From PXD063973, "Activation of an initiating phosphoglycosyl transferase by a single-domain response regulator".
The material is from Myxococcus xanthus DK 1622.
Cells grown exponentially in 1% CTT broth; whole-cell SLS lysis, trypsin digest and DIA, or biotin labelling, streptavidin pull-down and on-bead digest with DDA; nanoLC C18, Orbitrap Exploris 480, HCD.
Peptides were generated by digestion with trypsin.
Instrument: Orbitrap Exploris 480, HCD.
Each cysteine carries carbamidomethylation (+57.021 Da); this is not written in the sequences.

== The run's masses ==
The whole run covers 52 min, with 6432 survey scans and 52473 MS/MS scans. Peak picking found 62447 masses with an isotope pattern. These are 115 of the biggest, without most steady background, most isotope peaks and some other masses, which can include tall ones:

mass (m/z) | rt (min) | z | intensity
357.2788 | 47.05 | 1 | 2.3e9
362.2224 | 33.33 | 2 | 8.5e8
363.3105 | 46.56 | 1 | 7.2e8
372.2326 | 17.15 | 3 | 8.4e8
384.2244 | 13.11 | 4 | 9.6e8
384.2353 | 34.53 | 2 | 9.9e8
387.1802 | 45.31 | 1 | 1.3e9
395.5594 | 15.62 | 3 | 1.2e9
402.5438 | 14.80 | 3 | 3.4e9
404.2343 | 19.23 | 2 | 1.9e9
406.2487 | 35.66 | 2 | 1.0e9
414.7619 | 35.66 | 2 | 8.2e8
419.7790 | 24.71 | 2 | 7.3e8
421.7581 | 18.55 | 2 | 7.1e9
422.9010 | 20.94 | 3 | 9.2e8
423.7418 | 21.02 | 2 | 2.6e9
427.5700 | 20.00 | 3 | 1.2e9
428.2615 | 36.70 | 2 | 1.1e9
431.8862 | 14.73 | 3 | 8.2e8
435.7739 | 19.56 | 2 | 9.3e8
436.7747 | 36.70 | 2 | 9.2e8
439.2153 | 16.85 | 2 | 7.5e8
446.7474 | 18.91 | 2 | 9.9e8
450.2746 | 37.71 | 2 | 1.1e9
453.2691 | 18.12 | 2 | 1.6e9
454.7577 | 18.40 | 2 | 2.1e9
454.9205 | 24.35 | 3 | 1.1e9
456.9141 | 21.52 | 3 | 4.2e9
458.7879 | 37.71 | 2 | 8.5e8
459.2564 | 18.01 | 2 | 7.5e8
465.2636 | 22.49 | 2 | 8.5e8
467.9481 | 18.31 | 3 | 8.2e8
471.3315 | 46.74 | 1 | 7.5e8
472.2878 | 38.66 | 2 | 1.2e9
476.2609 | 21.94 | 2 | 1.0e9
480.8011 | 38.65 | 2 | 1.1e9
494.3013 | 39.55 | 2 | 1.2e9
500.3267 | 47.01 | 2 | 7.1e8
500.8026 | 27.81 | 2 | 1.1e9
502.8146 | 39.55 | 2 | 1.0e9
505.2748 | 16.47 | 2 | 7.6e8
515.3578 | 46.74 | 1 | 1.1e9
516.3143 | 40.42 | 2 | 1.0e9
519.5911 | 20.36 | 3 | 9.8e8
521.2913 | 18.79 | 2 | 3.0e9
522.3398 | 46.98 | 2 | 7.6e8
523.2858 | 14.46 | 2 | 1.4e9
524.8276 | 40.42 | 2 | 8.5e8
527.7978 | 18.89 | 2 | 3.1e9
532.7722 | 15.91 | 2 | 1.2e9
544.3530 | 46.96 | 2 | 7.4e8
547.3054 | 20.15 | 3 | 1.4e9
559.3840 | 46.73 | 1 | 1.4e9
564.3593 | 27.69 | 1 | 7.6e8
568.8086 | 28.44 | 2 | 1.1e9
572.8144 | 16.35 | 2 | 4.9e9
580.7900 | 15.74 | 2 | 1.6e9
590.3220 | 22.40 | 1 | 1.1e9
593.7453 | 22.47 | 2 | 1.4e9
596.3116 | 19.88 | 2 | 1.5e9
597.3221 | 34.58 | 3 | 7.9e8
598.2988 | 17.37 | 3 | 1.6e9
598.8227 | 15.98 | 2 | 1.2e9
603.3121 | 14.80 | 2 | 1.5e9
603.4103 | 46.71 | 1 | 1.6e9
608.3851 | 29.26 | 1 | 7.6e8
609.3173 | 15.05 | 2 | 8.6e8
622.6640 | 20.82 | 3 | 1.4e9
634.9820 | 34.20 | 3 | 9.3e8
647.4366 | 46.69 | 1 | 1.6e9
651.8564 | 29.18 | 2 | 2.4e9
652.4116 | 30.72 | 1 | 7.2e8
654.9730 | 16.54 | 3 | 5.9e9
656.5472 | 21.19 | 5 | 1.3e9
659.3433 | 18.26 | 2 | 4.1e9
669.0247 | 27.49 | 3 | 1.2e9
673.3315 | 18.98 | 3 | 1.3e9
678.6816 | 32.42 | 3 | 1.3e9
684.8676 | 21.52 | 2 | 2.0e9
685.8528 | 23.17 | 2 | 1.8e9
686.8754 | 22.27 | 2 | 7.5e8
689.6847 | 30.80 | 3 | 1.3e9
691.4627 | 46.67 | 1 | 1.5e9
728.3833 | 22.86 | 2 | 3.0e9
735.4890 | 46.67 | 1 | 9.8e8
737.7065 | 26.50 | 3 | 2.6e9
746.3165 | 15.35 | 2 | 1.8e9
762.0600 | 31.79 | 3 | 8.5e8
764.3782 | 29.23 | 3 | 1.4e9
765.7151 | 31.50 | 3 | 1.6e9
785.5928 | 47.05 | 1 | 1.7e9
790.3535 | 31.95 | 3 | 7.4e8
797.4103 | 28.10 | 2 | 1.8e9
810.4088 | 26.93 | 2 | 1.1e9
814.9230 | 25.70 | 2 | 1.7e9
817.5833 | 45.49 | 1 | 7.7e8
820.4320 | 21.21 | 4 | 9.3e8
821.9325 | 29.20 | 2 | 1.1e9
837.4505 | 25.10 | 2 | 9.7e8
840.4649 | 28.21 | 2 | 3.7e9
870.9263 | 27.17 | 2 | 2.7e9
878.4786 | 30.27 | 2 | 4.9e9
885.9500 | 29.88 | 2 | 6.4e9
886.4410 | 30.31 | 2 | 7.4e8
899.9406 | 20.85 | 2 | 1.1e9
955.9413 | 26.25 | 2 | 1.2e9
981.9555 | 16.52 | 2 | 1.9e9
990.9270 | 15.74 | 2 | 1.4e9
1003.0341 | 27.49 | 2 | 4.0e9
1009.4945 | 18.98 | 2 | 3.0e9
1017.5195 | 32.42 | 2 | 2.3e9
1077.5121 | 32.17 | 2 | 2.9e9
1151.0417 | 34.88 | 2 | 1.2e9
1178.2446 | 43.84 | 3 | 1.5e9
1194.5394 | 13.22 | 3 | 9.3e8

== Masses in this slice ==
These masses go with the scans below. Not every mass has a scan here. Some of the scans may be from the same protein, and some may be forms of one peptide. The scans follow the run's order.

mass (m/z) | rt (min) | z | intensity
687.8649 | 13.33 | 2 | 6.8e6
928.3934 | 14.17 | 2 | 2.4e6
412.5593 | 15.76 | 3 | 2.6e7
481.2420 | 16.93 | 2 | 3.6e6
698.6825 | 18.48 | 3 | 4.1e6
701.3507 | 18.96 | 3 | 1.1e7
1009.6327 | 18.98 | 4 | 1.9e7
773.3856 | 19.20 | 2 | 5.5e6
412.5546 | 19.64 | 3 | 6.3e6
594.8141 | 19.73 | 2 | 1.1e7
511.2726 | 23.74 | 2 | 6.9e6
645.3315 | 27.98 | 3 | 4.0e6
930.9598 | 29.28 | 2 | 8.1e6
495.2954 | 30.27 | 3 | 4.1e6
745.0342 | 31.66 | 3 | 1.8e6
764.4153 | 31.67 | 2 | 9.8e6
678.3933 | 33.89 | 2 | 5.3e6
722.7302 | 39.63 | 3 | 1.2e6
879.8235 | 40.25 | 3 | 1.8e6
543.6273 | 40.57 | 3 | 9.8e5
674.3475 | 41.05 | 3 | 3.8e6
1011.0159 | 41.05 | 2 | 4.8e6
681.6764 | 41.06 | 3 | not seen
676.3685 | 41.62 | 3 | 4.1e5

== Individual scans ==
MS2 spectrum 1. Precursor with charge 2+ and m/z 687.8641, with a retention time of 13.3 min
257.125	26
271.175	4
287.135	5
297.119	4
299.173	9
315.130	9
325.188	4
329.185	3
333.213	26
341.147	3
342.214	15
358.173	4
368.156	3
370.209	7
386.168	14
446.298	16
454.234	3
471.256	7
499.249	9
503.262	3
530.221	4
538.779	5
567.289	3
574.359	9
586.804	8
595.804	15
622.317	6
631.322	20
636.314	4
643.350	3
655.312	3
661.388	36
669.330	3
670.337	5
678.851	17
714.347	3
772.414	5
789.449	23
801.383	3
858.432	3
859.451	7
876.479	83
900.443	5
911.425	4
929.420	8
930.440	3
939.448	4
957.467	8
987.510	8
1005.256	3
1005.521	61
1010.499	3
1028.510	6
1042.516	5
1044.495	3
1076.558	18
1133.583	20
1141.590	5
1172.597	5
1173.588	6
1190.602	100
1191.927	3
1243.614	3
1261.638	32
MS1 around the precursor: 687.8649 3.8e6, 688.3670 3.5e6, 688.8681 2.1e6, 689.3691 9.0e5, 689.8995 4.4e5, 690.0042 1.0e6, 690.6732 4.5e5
Top hit: IAGGAESQSQLVSK - very strong, 99%
Identified fragments:
- int AGGA, 257.125
- a4, 271.175
- b4, 299.173
- int GGAE, 315.130
- y3, 333.213
- a5, 342.214
- b5, 370.209
- y4, 446.298
- a6, 471.256
- b6, 499.249
- y9++, 503.262
- y10++, 538.779
- y11++, 567.289
- y5, 574.359
- y12-H2O++, 586.804
- y12++, 595.804
- y13-H2O++, 622.317
- y13++, 631.322
- y6, 661.388
- prec-H2O++, 678.851
- b8, 714.347
- y7-NH3, 772.414
- y7, 789.449
- b9, 801.383
- y8-NH3, 859.451
- y8, 876.479
- b10-H2O, 911.425
- b10, 929.420
- y9-H2O, 987.510
- y9, 1005.521
- b11, 1042.516
- y10, 1076.558
- y11, 1133.583
- b12, 1141.590
- y12-H2O, 1172.597
- y12-NH3, 1173.588
- y12, 1190.602
- y13-H2O, 1243.614
- y13, 1261.638

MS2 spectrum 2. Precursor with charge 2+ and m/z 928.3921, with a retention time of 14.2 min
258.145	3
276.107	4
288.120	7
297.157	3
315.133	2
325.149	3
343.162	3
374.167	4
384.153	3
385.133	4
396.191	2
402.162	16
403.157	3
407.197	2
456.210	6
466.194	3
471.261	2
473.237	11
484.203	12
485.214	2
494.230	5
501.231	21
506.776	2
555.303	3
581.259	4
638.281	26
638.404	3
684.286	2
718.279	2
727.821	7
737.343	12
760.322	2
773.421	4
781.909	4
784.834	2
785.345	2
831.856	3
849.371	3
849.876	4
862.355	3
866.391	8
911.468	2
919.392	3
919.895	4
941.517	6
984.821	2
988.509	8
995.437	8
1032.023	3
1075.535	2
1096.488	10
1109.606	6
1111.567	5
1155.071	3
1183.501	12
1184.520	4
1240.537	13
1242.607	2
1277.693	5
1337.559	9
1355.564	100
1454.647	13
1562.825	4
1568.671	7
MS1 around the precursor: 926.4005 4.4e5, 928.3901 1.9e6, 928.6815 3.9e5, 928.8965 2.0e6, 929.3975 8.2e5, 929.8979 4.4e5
Top hit: SAENVN[+0.9840]GSTEEVGSSMEK - very strong, 99%
Identified fragments:
- y2-H2O, 258.145
- b3, 288.120
- int AEN, 315.133
- int ENV-H2O, 325.149
- int ENV, 343.162
- a4, 374.167
- b4-H2O, 384.153
- b4-NH3, 385.133
- b4, 402.162
- y3, 407.197
- a5, 473.237
- b5-NH3, 484.203
- y4, 494.230
- b5, 501.231
- y5, 581.259
- y6, 638.281
- y14++, 727.821
- y7, 737.343
- b8, 760.322
- y15++, 784.834
- y16++, 849.371
- y16++ isotope, 849.876
- y8, 866.391
- prec-H2O++, 919.392
- prec-NH3++, 919.895
- y9, 995.437
- y10, 1096.488
- y11, 1183.501
- y12, 1240.537
- y13-H2O, 1337.559
- y13, 1355.564
- y14, 1454.647
- y15, 1568.671

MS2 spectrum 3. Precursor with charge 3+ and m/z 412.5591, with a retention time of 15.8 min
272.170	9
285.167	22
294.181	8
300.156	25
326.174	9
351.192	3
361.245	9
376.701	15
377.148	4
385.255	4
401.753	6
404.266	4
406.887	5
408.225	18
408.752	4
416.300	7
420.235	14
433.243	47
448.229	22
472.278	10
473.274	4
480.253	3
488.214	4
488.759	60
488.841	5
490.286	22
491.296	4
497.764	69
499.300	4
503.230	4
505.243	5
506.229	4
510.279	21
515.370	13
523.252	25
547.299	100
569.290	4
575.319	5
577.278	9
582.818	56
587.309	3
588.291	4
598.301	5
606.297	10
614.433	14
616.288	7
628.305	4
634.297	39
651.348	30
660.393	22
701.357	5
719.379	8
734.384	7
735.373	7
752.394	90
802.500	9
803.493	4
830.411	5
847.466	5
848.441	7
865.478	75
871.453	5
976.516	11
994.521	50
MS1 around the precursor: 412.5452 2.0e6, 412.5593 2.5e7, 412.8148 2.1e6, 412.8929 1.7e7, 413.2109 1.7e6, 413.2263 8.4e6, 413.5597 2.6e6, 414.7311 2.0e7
Top hit: AAVEITKDNFK - very strong, 99%
Identified fragments:
- y2, 294.181
- int AVE, 300.156
- y5++, 326.174
- y6++, 376.701
- int DNF, 377.148
- prec-NH3+++, 406.887
- y3, 408.225
- y7++, 433.243
- int EITK, 472.278
- y8-H2O++, 488.759
- y8++, 497.764
- y4-H2O, 505.243
- y4-NH3, 506.229
- y4, 523.252
- y9++, 547.299
- y10++, 582.818
- y5, 651.348
- y6-H2O, 734.384
- y6-NH3, 735.373
- y6, 752.394
- y7-H2O, 847.466
- y7, 865.478
- y8-H2O, 976.516
- y8, 994.521

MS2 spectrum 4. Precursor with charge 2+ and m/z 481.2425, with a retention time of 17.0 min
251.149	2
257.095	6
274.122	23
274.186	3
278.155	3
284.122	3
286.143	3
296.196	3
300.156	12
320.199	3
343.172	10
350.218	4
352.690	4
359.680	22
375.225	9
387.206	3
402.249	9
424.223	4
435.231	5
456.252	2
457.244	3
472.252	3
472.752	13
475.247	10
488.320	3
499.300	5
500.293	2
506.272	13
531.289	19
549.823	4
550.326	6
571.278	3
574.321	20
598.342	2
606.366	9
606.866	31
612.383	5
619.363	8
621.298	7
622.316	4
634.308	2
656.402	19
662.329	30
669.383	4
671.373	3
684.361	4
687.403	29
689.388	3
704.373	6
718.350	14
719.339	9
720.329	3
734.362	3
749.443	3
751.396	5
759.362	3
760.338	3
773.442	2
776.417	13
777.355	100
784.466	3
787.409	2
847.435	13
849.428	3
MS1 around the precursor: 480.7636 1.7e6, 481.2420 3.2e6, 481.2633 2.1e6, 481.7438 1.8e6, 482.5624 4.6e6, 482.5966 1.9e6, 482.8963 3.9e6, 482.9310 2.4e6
Top hit: ALDMEQVR - very strong, 99%
Identified fragments:
- y2, 274.186
- b3, 300.156
- y3, 402.249
- y4, 531.289
- y5, 662.329
- y6, 777.355

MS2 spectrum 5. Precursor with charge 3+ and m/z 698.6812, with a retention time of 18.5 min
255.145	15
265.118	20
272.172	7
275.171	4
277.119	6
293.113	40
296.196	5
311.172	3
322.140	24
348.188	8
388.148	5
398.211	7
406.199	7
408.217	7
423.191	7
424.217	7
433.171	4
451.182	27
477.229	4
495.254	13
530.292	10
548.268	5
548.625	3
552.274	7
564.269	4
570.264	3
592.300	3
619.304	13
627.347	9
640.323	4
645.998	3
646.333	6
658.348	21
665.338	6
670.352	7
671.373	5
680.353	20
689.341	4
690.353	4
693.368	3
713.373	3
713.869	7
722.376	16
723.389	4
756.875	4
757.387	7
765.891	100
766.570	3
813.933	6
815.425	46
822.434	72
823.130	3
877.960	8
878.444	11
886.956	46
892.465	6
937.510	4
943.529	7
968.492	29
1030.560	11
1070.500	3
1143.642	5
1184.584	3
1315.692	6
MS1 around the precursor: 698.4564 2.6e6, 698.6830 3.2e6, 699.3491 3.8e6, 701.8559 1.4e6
Top hit: SAYEISQGDLSKPVAAEGGSK - very strong, 99%
Identified fragments:
- int YE-CO, 265.118
- int YE, 293.113
- b3, 322.140
- y4, 348.188
- int SQGD, 388.148
- int YEI, 406.199
- y9++, 408.217
- a4, 423.191
- b4-H2O, 433.171
- b4, 451.182
- y5, 477.229
- y6, 548.268
- b5, 564.269
- y7, 619.304
- y19+++, 645.998
- y19+++ isotope, 646.333
- y14++, 658.348
- y15-H2O++, 713.373
- y15-NH3++, 713.869
- y15++, 722.376
- y16-NH3++, 757.387
- y16++, 765.891
- y9, 815.425
- y17++, 822.434
- y18-H2O++, 877.960
- y18-NH3++, 878.444
- y18++, 886.956
- y10, 943.529
- y19++, 968.492
- y11, 1030.560
- y12, 1143.642
- y14, 1315.692

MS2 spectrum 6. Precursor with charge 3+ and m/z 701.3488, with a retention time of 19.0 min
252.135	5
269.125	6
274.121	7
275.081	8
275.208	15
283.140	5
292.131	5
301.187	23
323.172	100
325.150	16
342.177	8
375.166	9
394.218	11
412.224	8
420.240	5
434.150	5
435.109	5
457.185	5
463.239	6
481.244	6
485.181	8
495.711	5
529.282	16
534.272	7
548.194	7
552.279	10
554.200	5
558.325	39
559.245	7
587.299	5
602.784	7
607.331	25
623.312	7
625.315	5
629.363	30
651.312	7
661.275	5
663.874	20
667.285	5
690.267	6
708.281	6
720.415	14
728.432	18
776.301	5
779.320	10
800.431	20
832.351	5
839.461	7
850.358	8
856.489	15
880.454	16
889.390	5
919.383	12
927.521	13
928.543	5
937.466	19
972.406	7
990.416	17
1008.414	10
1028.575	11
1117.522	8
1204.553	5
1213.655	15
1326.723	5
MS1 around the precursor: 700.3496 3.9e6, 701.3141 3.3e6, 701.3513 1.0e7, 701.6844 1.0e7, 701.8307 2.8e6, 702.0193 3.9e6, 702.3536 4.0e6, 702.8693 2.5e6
Top hit: EVNCCLIGQTAQVAPADKK - very strong, 99%
Identified fragments:
- int CL, 274.121
- int NC, 275.081
- y2, 275.208
- b3-H2O, 325.150
- y8-NH3++, 420.240
- int CCL, 434.150
- int NCC, 435.109
- b4-H2O, 485.181
- int NCCL, 548.194
- y5, 558.325
- y16+++, 587.299
- y12++, 607.331
- y17+++, 625.315
- y6, 629.363
- y13++, 663.874
- y14++, 720.415
- y7, 728.432
- b6, 776.301
- y15++, 800.431
- y8-NH3, 839.461
- y8, 856.489
- y16++, 880.454
- b7, 889.390
- y9, 927.521
- y17++, 937.466
- y10, 1028.575
- y12, 1213.655

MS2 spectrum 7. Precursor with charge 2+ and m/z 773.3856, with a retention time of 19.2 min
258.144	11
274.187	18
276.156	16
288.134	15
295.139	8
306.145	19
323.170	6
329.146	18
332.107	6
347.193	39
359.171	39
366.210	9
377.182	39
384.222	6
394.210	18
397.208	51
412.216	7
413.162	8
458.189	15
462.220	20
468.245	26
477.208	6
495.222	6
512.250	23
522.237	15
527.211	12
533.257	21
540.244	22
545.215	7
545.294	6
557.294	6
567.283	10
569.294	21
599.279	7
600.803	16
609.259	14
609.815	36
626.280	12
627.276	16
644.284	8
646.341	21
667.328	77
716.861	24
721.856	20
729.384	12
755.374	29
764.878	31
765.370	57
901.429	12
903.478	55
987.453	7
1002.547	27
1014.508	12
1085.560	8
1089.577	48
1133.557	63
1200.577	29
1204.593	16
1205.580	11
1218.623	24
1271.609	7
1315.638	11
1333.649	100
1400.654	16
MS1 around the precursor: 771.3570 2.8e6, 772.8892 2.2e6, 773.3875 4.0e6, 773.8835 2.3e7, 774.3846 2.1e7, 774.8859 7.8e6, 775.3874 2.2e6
Top hit: GPSVAPGSYPTAADVR via the M+1 peak - weak, 55%
Identified fragments:
- y2, 274.187
- b4-H2O, 323.170
- a5, 384.222
- b5-H2O, 394.210
- b5, 412.216
- y11++, 567.283
- y7, 729.384
- b11, 1014.508
- y11, 1133.557
- y12, 1204.593
- b14, 1271.609

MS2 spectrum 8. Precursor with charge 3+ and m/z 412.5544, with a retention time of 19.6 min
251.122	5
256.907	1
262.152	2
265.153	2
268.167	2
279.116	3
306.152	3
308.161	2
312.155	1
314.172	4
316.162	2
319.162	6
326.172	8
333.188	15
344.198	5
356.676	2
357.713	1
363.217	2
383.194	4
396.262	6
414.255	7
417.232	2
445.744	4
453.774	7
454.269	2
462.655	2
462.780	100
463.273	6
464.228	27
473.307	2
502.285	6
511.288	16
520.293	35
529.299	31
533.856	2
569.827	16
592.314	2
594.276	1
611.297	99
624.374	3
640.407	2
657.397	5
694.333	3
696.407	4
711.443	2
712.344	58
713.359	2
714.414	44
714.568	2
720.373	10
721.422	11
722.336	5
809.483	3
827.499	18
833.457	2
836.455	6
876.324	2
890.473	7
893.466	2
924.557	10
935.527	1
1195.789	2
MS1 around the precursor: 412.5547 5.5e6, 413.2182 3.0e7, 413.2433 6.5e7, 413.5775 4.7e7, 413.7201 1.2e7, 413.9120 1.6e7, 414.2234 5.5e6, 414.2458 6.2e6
Top hit: TMIGLGAEMGKK - strong, 90%
Identified fragments:
- y8++, 417.232
- y9++, 445.744
- y4, 463.273
- y10++, 502.285
- y5, 592.314
- y7, 720.373
- y8, 833.457
- y9, 890.473
Likely co-fragmented peptide: VVDPLGKPLDGK (3+), giving b3 314.172, y3 319.162, y5 529.299, y6 657.397, y7 714.414, y8 827.499, y9 924.557

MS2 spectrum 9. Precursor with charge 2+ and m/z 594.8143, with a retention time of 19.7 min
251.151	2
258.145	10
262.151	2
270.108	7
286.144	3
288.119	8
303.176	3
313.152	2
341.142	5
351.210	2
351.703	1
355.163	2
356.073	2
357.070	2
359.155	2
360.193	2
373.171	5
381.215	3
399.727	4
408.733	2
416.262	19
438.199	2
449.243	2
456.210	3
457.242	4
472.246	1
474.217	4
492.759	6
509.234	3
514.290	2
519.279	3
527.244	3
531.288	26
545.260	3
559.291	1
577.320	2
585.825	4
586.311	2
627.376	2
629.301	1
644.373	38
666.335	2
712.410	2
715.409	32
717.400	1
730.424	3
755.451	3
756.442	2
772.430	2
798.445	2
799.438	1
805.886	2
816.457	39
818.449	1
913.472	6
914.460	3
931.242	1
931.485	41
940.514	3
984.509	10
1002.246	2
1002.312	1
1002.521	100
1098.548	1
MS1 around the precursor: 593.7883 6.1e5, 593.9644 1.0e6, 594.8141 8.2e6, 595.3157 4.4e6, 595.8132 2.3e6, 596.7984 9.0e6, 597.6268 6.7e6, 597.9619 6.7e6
Top hit: SVADTAIDLQR - very strong, 99%
Identified fragments:
- b3, 258.145
- int ADT-H2O, 270.108
- int ADT, 288.119
- y2, 303.176
- b4-H2O, 355.163
- int ADTA, 359.155
- b4, 373.171
- y7-H2O++, 399.727
- y7++, 408.733
- y3, 416.262
- b5-H2O, 456.210
- y8-H2O++, 457.242
- b5, 474.217
- y9-H2O++, 492.759
- b6-H2O, 527.244
- y4, 531.288
- b6, 545.260
- y5, 644.373
- y6, 715.409
- y7-H2O, 798.445
- y7-NH3, 799.438
- y7, 816.457
- y8-H2O, 913.472
- y8-NH3, 914.460
- y8, 931.485
- y9-H2O, 984.509
- y9, 1002.521

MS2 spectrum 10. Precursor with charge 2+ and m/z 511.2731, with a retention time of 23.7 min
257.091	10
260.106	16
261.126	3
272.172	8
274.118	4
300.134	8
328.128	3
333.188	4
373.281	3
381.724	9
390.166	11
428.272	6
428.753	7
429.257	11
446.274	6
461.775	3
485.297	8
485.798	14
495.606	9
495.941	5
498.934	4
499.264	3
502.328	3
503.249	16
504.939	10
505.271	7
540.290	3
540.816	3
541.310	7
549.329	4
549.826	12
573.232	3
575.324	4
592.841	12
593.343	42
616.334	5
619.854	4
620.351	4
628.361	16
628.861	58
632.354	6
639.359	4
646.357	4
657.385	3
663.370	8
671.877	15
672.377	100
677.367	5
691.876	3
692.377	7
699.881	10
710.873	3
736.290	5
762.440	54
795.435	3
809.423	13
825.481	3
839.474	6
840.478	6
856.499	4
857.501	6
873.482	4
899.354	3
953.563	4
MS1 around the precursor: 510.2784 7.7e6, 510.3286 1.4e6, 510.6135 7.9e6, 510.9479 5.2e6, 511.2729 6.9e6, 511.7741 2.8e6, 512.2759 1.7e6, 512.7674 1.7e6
Top hit: MQPYELIK - strong, 85%
Identified fragments:
- b2, 260.106
- y3, 373.281
- y6++, 381.724
- y4-NH3, 485.297
- y4, 502.328
- y6, 762.440
Likely co-fragmented peptide: RDEDGYYWITGR (3+), giving y3 333.188, y4 446.274, y5 632.354, b6 736.290, b7 899.354

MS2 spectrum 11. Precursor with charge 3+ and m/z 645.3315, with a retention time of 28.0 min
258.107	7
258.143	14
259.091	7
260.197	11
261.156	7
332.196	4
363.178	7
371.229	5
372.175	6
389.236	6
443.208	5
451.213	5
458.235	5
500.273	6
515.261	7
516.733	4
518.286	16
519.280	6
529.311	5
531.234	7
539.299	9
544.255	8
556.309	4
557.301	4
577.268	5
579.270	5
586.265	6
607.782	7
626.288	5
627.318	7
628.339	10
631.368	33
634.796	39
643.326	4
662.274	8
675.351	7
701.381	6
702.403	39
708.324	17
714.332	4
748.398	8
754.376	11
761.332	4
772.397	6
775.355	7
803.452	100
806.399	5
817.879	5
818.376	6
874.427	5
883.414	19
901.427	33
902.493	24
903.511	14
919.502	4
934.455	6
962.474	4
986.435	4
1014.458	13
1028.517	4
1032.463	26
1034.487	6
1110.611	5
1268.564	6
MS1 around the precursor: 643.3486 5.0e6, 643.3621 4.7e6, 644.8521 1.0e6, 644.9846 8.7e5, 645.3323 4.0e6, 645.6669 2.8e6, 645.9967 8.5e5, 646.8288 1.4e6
Top hit: EQLKGSEEMVTAIEEIK - very strong, 99%
Identified fragments:
- b2, 258.107
- int EE, 259.091
- y2, 260.197
- y3-H2O, 371.229
- int IEE, 372.175
- y3, 389.236
- b8++, 451.213
- y4-H2O, 500.273
- b9++, 516.733
- y4, 518.286
- b5, 556.309
- b11-H2O++, 607.782
- y5, 631.368
- y6, 702.403
- b7-H2O, 754.376
- b7, 772.397
- y7, 803.452
- b8-H2O, 883.414
- b8, 901.427
- b9-H2O, 1014.458
- b9, 1032.463

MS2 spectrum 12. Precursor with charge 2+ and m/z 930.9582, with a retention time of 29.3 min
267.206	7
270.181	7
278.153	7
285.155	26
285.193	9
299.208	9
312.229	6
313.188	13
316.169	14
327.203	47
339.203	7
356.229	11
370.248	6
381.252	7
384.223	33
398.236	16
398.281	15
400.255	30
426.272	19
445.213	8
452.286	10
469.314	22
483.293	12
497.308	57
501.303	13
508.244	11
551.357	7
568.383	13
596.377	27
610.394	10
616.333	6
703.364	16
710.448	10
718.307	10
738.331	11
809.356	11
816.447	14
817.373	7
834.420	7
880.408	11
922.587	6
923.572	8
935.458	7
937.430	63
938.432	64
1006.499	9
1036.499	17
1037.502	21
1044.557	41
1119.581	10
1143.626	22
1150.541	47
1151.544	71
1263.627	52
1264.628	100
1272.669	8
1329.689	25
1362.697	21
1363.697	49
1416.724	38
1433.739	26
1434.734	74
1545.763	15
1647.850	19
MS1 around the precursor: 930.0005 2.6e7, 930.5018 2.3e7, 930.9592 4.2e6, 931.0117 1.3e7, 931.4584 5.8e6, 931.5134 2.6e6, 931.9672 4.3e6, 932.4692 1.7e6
Top hit: AMLESGEVLDLSDTPGVK - strong, 90%
Identified fragments:
- y3-H2O, 285.193
- b3, 316.169
- y4, 400.255
- b4, 445.213
- y5-H2O, 483.293
- y5, 501.303
- y6, 616.333
- y7, 703.364
- b7, 718.307
- y8, 816.447
- b8, 817.373
- y10, 1044.557
- y11, 1143.626
- y12, 1272.669
- y13, 1329.689
- y14, 1416.724
- y15, 1545.763
Likely co-fragmented peptide: LVGGVAVINVGAATETEMK (2+), giving b3 270.181, y2 278.153, b4 327.203, b5 426.272, b6 497.308, y4 508.244, b7 596.377, y6 738.331, y8 880.408, y9 937.430, y10 1036.499, y11 1150.541, y12 1263.627, y13 1362.697, y14 1433.739

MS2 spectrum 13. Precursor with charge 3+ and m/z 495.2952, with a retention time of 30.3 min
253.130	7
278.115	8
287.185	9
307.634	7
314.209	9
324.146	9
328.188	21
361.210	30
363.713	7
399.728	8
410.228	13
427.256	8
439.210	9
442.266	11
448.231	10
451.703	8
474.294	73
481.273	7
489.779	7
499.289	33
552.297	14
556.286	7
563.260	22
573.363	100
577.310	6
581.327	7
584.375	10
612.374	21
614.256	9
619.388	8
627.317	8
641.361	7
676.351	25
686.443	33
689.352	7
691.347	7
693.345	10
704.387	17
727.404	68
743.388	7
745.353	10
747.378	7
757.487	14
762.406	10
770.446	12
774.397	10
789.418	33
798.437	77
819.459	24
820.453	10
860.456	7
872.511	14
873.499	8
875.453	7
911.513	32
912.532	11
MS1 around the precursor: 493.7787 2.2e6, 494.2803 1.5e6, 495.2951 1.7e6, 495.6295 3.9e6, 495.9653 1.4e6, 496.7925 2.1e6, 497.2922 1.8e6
Top hit: KLAEGIDALVLDVK - very strong, 99%
Identified fragments:
- y5++, 287.185
- int VLD, 328.188
- y3, 361.210
- b8++, 399.728
- int VLDV, 427.256
- b4, 442.266
- y4, 474.294
- b5-H2O, 481.273
- b5, 499.289
- y5, 573.363
- a6, 584.375
- b6, 612.374
- y6, 686.443
- b7, 727.404
- y7, 757.487
- a8, 770.446
- b8, 798.437
- y8, 872.511
- b9, 911.513

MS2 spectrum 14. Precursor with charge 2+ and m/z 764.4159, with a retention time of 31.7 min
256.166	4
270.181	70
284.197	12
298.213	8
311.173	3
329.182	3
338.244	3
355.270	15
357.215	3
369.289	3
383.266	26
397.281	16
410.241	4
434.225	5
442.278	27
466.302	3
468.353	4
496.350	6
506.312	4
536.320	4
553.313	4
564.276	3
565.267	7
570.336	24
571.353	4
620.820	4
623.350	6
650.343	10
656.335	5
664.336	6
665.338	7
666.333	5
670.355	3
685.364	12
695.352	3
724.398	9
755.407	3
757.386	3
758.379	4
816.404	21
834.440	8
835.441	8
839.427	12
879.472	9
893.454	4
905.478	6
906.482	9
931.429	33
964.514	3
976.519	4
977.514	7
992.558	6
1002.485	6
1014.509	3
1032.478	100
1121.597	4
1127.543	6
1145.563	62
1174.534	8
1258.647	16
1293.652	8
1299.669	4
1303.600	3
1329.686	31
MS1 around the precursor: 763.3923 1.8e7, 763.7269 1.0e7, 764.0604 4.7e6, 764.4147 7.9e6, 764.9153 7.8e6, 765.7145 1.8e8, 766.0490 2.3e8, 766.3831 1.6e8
Top hit: VVALLTDMDQPLGR - very strong, 99%
Identified fragments:
- b3, 270.181
- int VAL, 284.197
- int ALL, 298.213
- a4, 355.270
- b4, 383.266
- int VALL, 397.281
- y4, 442.278
- a5, 468.353
- b5, 496.350
- y5-NH3, 553.313
- y10-H2O++, 564.276
- y5, 570.336
- y11-H2O++, 620.820
- y12-H2O++, 656.335
- y6, 685.364
- prec-H2O++, 755.407
- y7, 816.404
- y8, 931.429
- y9, 1032.478
- y10-H2O, 1127.543
- y10, 1145.563
- y11, 1258.647
- y12, 1329.686

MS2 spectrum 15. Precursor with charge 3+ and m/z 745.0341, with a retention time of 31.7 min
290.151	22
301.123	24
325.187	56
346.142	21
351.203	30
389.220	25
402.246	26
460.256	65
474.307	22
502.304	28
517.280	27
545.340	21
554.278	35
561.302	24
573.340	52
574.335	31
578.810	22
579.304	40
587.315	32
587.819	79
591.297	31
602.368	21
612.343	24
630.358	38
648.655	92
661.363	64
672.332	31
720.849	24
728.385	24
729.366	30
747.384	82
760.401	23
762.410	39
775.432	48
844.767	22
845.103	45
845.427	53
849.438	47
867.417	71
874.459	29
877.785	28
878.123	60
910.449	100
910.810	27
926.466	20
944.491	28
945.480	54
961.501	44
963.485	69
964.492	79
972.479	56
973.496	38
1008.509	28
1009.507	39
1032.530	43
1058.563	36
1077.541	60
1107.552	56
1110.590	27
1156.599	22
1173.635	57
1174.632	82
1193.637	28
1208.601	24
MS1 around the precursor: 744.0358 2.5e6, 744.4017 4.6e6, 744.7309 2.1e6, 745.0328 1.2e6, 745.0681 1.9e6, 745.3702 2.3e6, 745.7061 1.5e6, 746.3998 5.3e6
Top hit: AFAPIFEQTSN[+0.9840]NHPDIVFGK - weak, 40%; or AFAPIFEQTSNN[+0.9840]HPDIVFGK - very weak, 20%; or AFAPIFEQ[+0.9840]TSNNHPDIVFGK - very weak, 5%
Identified fragments (best match):
- b3, 290.151
- y3, 351.203
- y17+++, 648.655
- y6-NH3, 661.363
- y18+++, 672.332
- y13-NH3++, 720.849
- y13++, 729.366
- y7, 775.432
- y15++, 867.417
- y17-H2O++, 963.485
- y17++, 972.479
- y9-H2O, 1008.509
- y9-NH3, 1009.507

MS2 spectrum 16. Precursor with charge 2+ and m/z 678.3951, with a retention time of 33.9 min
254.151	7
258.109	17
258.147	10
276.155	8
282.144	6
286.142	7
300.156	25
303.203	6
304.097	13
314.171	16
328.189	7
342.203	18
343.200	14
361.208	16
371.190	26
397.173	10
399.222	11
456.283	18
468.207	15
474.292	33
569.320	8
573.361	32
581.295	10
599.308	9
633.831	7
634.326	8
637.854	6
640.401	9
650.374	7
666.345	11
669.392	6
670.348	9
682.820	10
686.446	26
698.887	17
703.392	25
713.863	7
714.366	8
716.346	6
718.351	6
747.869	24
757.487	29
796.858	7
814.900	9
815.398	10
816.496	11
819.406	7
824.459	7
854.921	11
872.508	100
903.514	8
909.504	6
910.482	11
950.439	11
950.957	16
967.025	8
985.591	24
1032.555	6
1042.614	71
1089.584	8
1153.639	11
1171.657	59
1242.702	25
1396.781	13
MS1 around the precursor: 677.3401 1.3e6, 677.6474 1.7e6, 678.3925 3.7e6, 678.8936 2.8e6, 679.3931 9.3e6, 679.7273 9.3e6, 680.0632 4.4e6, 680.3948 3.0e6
Against scan 13, the neutral mass is about 128.09 Da lighter. Recurring here: scan 13's y3, y4, y5, y6, y7 and y8. Shifted by that mass: scan 13's b4 to 314.171 (b3 here), b7 to 599.308 (b6 here).
Top hit: LAEGIDALVLDVK - very strong, 99%
Identified fragments:
- int AEG, 258.109
- int GID, 286.142
- b3, 314.171
- int VLD, 328.189
- y3-H2O, 343.200
- y3, 361.208
- b4, 371.190
- int DALV, 399.222
- y4-H2O, 456.283
- y4, 474.292
- y5, 573.361
- b6-H2O, 581.295
- b6, 599.308
- prec-H2O++, 669.392
- y6, 686.446
- y7, 757.487
- y8, 872.508
- y9, 985.591
- y10, 1042.614
- y11-H2O, 1153.639
- y11, 1171.657
- y12, 1242.702
Likely co-fragmented peptide: AVEIKVPPLGESITEAVVGK (3+), giving b3 300.156, y3 303.203, b6 640.401, y9 903.514, y10 1032.555, y11 1089.584

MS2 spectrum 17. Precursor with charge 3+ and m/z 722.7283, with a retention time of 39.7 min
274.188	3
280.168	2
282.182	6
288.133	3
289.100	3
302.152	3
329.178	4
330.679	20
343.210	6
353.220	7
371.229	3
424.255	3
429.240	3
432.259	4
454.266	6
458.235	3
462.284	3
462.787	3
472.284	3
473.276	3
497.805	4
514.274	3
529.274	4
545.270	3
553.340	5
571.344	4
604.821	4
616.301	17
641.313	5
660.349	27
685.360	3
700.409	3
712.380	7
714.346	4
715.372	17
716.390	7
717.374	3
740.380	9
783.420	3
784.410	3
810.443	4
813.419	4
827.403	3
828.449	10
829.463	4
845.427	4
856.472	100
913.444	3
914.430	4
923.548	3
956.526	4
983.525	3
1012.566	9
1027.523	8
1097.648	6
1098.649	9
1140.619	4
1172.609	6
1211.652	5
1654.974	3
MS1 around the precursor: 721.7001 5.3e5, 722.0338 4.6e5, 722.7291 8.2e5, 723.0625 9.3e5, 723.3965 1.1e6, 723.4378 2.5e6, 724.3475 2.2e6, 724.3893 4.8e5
Top hit: VSLSLAPLAAACGVPVPMISGR - strong, 90%
Identified fragments:
- b3-H2O, 282.182
- int ACG, 289.100
- y6++, 330.679
- int APLA, 353.220
- int PLAAA, 424.255
- y4, 432.259
- b6-H2O, 553.340
- b6, 571.344
- y6, 660.349
- y8, 856.472
- b10, 923.548
- y10, 1012.566
- y11, 1172.609
- b13, 1211.652
Likely co-fragmented peptide: GEGLVDGSQALLAQLVSADAPR (3+), giving y3 343.210, y4 458.235, y5 529.274, y7 715.372

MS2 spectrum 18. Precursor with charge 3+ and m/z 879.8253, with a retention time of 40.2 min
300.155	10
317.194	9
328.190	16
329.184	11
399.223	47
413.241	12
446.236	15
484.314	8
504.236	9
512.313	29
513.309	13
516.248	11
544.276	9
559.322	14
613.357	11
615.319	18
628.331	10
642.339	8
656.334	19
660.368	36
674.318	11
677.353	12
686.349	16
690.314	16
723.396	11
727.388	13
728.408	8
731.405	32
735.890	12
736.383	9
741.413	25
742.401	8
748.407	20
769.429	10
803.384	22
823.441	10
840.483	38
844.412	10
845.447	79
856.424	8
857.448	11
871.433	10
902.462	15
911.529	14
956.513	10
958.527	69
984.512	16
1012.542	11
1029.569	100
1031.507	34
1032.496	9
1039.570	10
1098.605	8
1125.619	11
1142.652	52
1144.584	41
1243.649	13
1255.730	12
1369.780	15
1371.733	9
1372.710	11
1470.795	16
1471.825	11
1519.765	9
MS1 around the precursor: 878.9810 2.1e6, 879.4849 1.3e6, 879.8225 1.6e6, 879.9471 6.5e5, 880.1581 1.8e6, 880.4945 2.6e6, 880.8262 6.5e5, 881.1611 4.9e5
Top hit: IVDAITQVAQQTNLLALNATIEAAR - very strong, 99%
Identified fragments:
- int DAI, 300.155
- y3, 317.194
- b3, 328.190
- int TQV, 329.184
- b4, 399.223
- y4, 446.236
- a5, 484.314
- b5, 512.313
- y5, 559.322
- b6, 613.357
- y6, 660.368
- b7-H2O, 723.396
- y7, 731.405
- b7, 741.413
- b8, 840.483
- y8, 845.447
- b9, 911.529
- y9, 958.527
- y10-NH3, 1012.542
- y10, 1029.569
- b10, 1039.570
- y11-NH3, 1125.619
- y11, 1142.652
- y12, 1255.730
- y13, 1369.780

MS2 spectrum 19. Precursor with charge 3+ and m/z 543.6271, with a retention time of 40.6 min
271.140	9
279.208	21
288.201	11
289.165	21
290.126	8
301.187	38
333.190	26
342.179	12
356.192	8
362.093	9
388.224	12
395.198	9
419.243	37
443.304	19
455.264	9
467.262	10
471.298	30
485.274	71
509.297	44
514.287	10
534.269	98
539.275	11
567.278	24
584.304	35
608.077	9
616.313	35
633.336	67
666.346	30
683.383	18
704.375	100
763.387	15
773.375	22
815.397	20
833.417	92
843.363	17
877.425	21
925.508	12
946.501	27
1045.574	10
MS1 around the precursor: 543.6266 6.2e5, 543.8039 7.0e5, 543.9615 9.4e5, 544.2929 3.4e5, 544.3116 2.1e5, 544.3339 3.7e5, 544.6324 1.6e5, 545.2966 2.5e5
Top hit: VGNALEVIEAVDMLR - very strong, 99%
Identified fragments:
- b3, 271.140
- y2, 288.201
- b4, 342.179
- int GNAL, 356.192
- y3, 419.243
- b5, 455.264
- y9-H2O++, 514.287
- y4, 534.269
- b6-NH3, 567.278
- b6, 584.304
- y5-NH3, 616.313
- y5, 633.336
- b7-NH3, 666.346
- b7, 683.383
- y6, 704.375
- y7-H2O, 815.397
- y7, 833.417
- b9, 925.508
- y8, 946.501
- y9, 1045.574

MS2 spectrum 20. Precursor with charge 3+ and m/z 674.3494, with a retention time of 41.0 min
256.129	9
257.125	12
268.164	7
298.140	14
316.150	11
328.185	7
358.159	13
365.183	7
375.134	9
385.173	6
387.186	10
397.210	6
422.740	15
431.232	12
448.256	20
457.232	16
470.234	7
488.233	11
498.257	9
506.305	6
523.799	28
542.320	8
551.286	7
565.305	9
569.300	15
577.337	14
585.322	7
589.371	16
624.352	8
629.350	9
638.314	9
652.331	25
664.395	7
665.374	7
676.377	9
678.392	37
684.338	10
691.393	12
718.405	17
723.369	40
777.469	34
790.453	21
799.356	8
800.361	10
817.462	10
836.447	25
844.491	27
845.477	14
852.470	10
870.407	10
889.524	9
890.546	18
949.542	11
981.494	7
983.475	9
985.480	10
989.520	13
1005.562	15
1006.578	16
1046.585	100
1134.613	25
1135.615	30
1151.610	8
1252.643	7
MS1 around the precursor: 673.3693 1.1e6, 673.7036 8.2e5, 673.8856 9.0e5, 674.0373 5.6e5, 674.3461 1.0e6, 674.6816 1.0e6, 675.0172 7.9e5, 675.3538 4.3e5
Top hit: DVTATVDCIPLIASSIMSK - very strong, 99%
Identified fragments:
- b3-H2O, 298.140
- b3, 316.150
- y3, 365.183
- int VDC, 375.134
- b4, 387.186
- b5, 488.233
- y10++, 523.799
- y5, 565.305
- b6-H2O, 569.300
- y6, 652.331
- y7, 723.369
- y8, 836.447
- y9, 949.542
- y10, 1046.585
Likely co-fragmented peptide: VLEDLVTAFLAR (2+), giving y4 506.305, y6 678.392, y8 890.546, y10 1134.613

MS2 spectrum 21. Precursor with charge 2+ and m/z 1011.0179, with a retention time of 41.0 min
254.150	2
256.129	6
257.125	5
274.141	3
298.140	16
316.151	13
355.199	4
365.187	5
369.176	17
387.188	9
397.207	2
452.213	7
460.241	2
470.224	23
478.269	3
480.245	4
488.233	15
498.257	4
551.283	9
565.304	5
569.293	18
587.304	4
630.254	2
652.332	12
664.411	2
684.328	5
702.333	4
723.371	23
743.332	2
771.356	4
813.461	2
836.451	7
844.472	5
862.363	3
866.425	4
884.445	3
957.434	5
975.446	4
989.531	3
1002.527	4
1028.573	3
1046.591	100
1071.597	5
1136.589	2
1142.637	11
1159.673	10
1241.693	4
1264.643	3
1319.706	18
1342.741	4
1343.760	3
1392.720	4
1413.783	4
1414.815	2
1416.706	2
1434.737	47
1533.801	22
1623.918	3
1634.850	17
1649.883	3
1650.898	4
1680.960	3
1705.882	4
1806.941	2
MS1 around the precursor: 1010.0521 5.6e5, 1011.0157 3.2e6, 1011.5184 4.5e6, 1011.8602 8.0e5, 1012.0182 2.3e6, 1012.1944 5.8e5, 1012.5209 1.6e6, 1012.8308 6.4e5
The same neutral mass as scan 20, in a different charge state and at about the same time. Recurring here: scan 20's b4, b5, y3, y5, y6, y7, y8 and y10.
Top hit: DVTATVDCIPLIASSIMSK - very strong, 99%
Identified fragments:
- b3-H2O, 298.140
- b3, 316.151
- y3, 365.187
- b4-H2O, 369.176
- b4, 387.188
- a5, 460.241
- b5-H2O, 470.224
- y4, 478.269
- b5, 488.233
- y5, 565.304
- b6-H2O, 569.293
- b6, 587.304
- y6, 652.332
- b7-H2O, 684.328
- b7, 702.333
- y7, 723.371
- y8, 836.451
- b8, 862.363
- b9-H2O, 957.434
- b9, 975.446
- y10-H2O, 1028.573
- y10, 1046.591
- y11-NH3, 1142.637
- y11, 1159.673
- y12, 1319.706
- y13-H2O, 1416.706
- y13, 1434.737
- y14, 1533.801
- y15, 1634.850
- y16, 1705.882
- y17, 1806.941
Likely co-fragmented peptide: TATELIQQFGDVETLLSR (2+), giving b3 274.141, y9 989.531, y10 1136.589, y12 1392.720

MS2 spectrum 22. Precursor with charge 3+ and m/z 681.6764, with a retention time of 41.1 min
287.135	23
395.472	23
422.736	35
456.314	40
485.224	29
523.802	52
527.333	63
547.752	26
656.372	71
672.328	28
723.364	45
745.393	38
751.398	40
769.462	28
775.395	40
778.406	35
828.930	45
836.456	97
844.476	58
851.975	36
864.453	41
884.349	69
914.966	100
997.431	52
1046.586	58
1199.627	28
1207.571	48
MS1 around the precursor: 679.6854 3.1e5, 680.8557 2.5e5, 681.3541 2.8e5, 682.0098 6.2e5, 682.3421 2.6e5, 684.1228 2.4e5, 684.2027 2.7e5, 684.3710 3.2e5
Top hit: DVTATVDCIPLIASSIMSK + a sodium ion in place of a proton (+21.982 Da) (site open) - weak, 40%
Identified fragments:
- y10++, 523.802
- y7, 723.364
- y14++, 778.406
- y15++, 828.930
- y8, 836.456
- y16++, 864.453
- b8, 884.349
- y17++, 914.966
- b9, 997.431
- y10, 1046.586
- b11, 1207.571

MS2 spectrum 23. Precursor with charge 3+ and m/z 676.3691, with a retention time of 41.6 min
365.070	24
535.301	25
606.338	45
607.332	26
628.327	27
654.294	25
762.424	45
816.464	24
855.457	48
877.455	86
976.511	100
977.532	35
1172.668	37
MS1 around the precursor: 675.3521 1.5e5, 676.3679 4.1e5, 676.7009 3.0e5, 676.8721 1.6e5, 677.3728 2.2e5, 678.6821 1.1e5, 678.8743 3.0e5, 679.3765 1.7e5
Top hit: TGLVDAALNPVVDGVANVFR - strong, 90%
Identified fragments:
- y4, 535.301
- y5, 606.338
- b7, 628.327
- y7, 762.424
- b9, 855.457
- y8, 877.455
- y9, 976.511

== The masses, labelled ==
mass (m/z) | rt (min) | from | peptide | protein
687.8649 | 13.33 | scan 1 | IAGGAESQSQLVSK | difA
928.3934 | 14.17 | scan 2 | SAENVN[+0.9840]GSTEEVGSSMEK | difA
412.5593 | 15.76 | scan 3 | AAVEITKDNFK | trx
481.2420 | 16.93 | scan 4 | ALDMEQVR | trx
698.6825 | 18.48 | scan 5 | SAYEISQGDLSKPVAAEGGSK | difA
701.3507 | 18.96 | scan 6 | EVNCCLIGQTAQVAPADKK | pdp
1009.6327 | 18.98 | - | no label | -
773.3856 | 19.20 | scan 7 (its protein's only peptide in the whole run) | GPSVAPGSYPTAADVR via the M+1 peak (uncertain) | Uncharacterized protein (Q1DC05), if the peptide is right (rests on one peptide)
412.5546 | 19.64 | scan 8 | TMIGLGAEMGKK | pdp
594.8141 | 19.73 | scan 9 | SVADTAIDLQR | difA
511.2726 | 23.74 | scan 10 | MQPYELIK | pdp
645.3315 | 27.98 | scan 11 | EQLKGSEEMVTAIEEIK | difA
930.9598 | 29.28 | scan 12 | AMLESGEVLDLSDTPGVK | pdp
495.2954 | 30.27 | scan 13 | KLAEGIDALVLDVK | pdp
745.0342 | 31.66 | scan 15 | AFAPIFEQTSN[+0.9840]NHPDIVFGK (only a guess) | trx, if the peptide is right
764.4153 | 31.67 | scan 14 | VVALLTDMDQPLGR | pdp
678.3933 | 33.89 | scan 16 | LAEGIDALVLDVK | pdp
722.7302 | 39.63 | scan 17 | VSLSLAPLAAACGVPVPMISGR | pdp
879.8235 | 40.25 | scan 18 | IVDAITQVAQQTNLLALNATIEAAR | difA
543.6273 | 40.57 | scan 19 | VGNALEVIEAVDMLR | pdp
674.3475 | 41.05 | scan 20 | DVTATVDCIPLIASSIMSK | pdp
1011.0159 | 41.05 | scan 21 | DVTATVDCIPLIASSIMSK | pdp
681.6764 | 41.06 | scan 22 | DVTATVDCIPLIASSIMSK + a sodium ion in place of a proton (+21.982 Da) (site open) (only a guess) | pdp, if the peptide is right
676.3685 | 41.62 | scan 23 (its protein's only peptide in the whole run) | TGLVDAALNPVVDGVANVFR | Uncharacterized protein (Q1DC05) (rests on one peptide)

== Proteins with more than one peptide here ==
- Scans 1, 2, 5, 9, 11 and 18: 6 peptides of Methyl-accepting chemotaxis protein DifA (difA, Q1CXR0). These scans cover residues 63-83, 114-156, 230-254 and 345-361 of its 413 residues.
- Scans 3 and 4: 2 peptides of Thioredoxin (trx, Q1CXA8). These scans cover residues 2-12 and 105-112 of its 125 residues. Scan 15 may belong here too.
- Scans 6, 8, 10, 12, 13, 14, 16, 17, 19, 20 and 21: 10 peptides of thymidine phosphorylase (pdp, Q1D0H5). These scans cover residues 1-8, 61-78, 91-112, 145-163, 169-201, 220-245 and 247-261 of its 434 residues. Scan 22 may belong here too.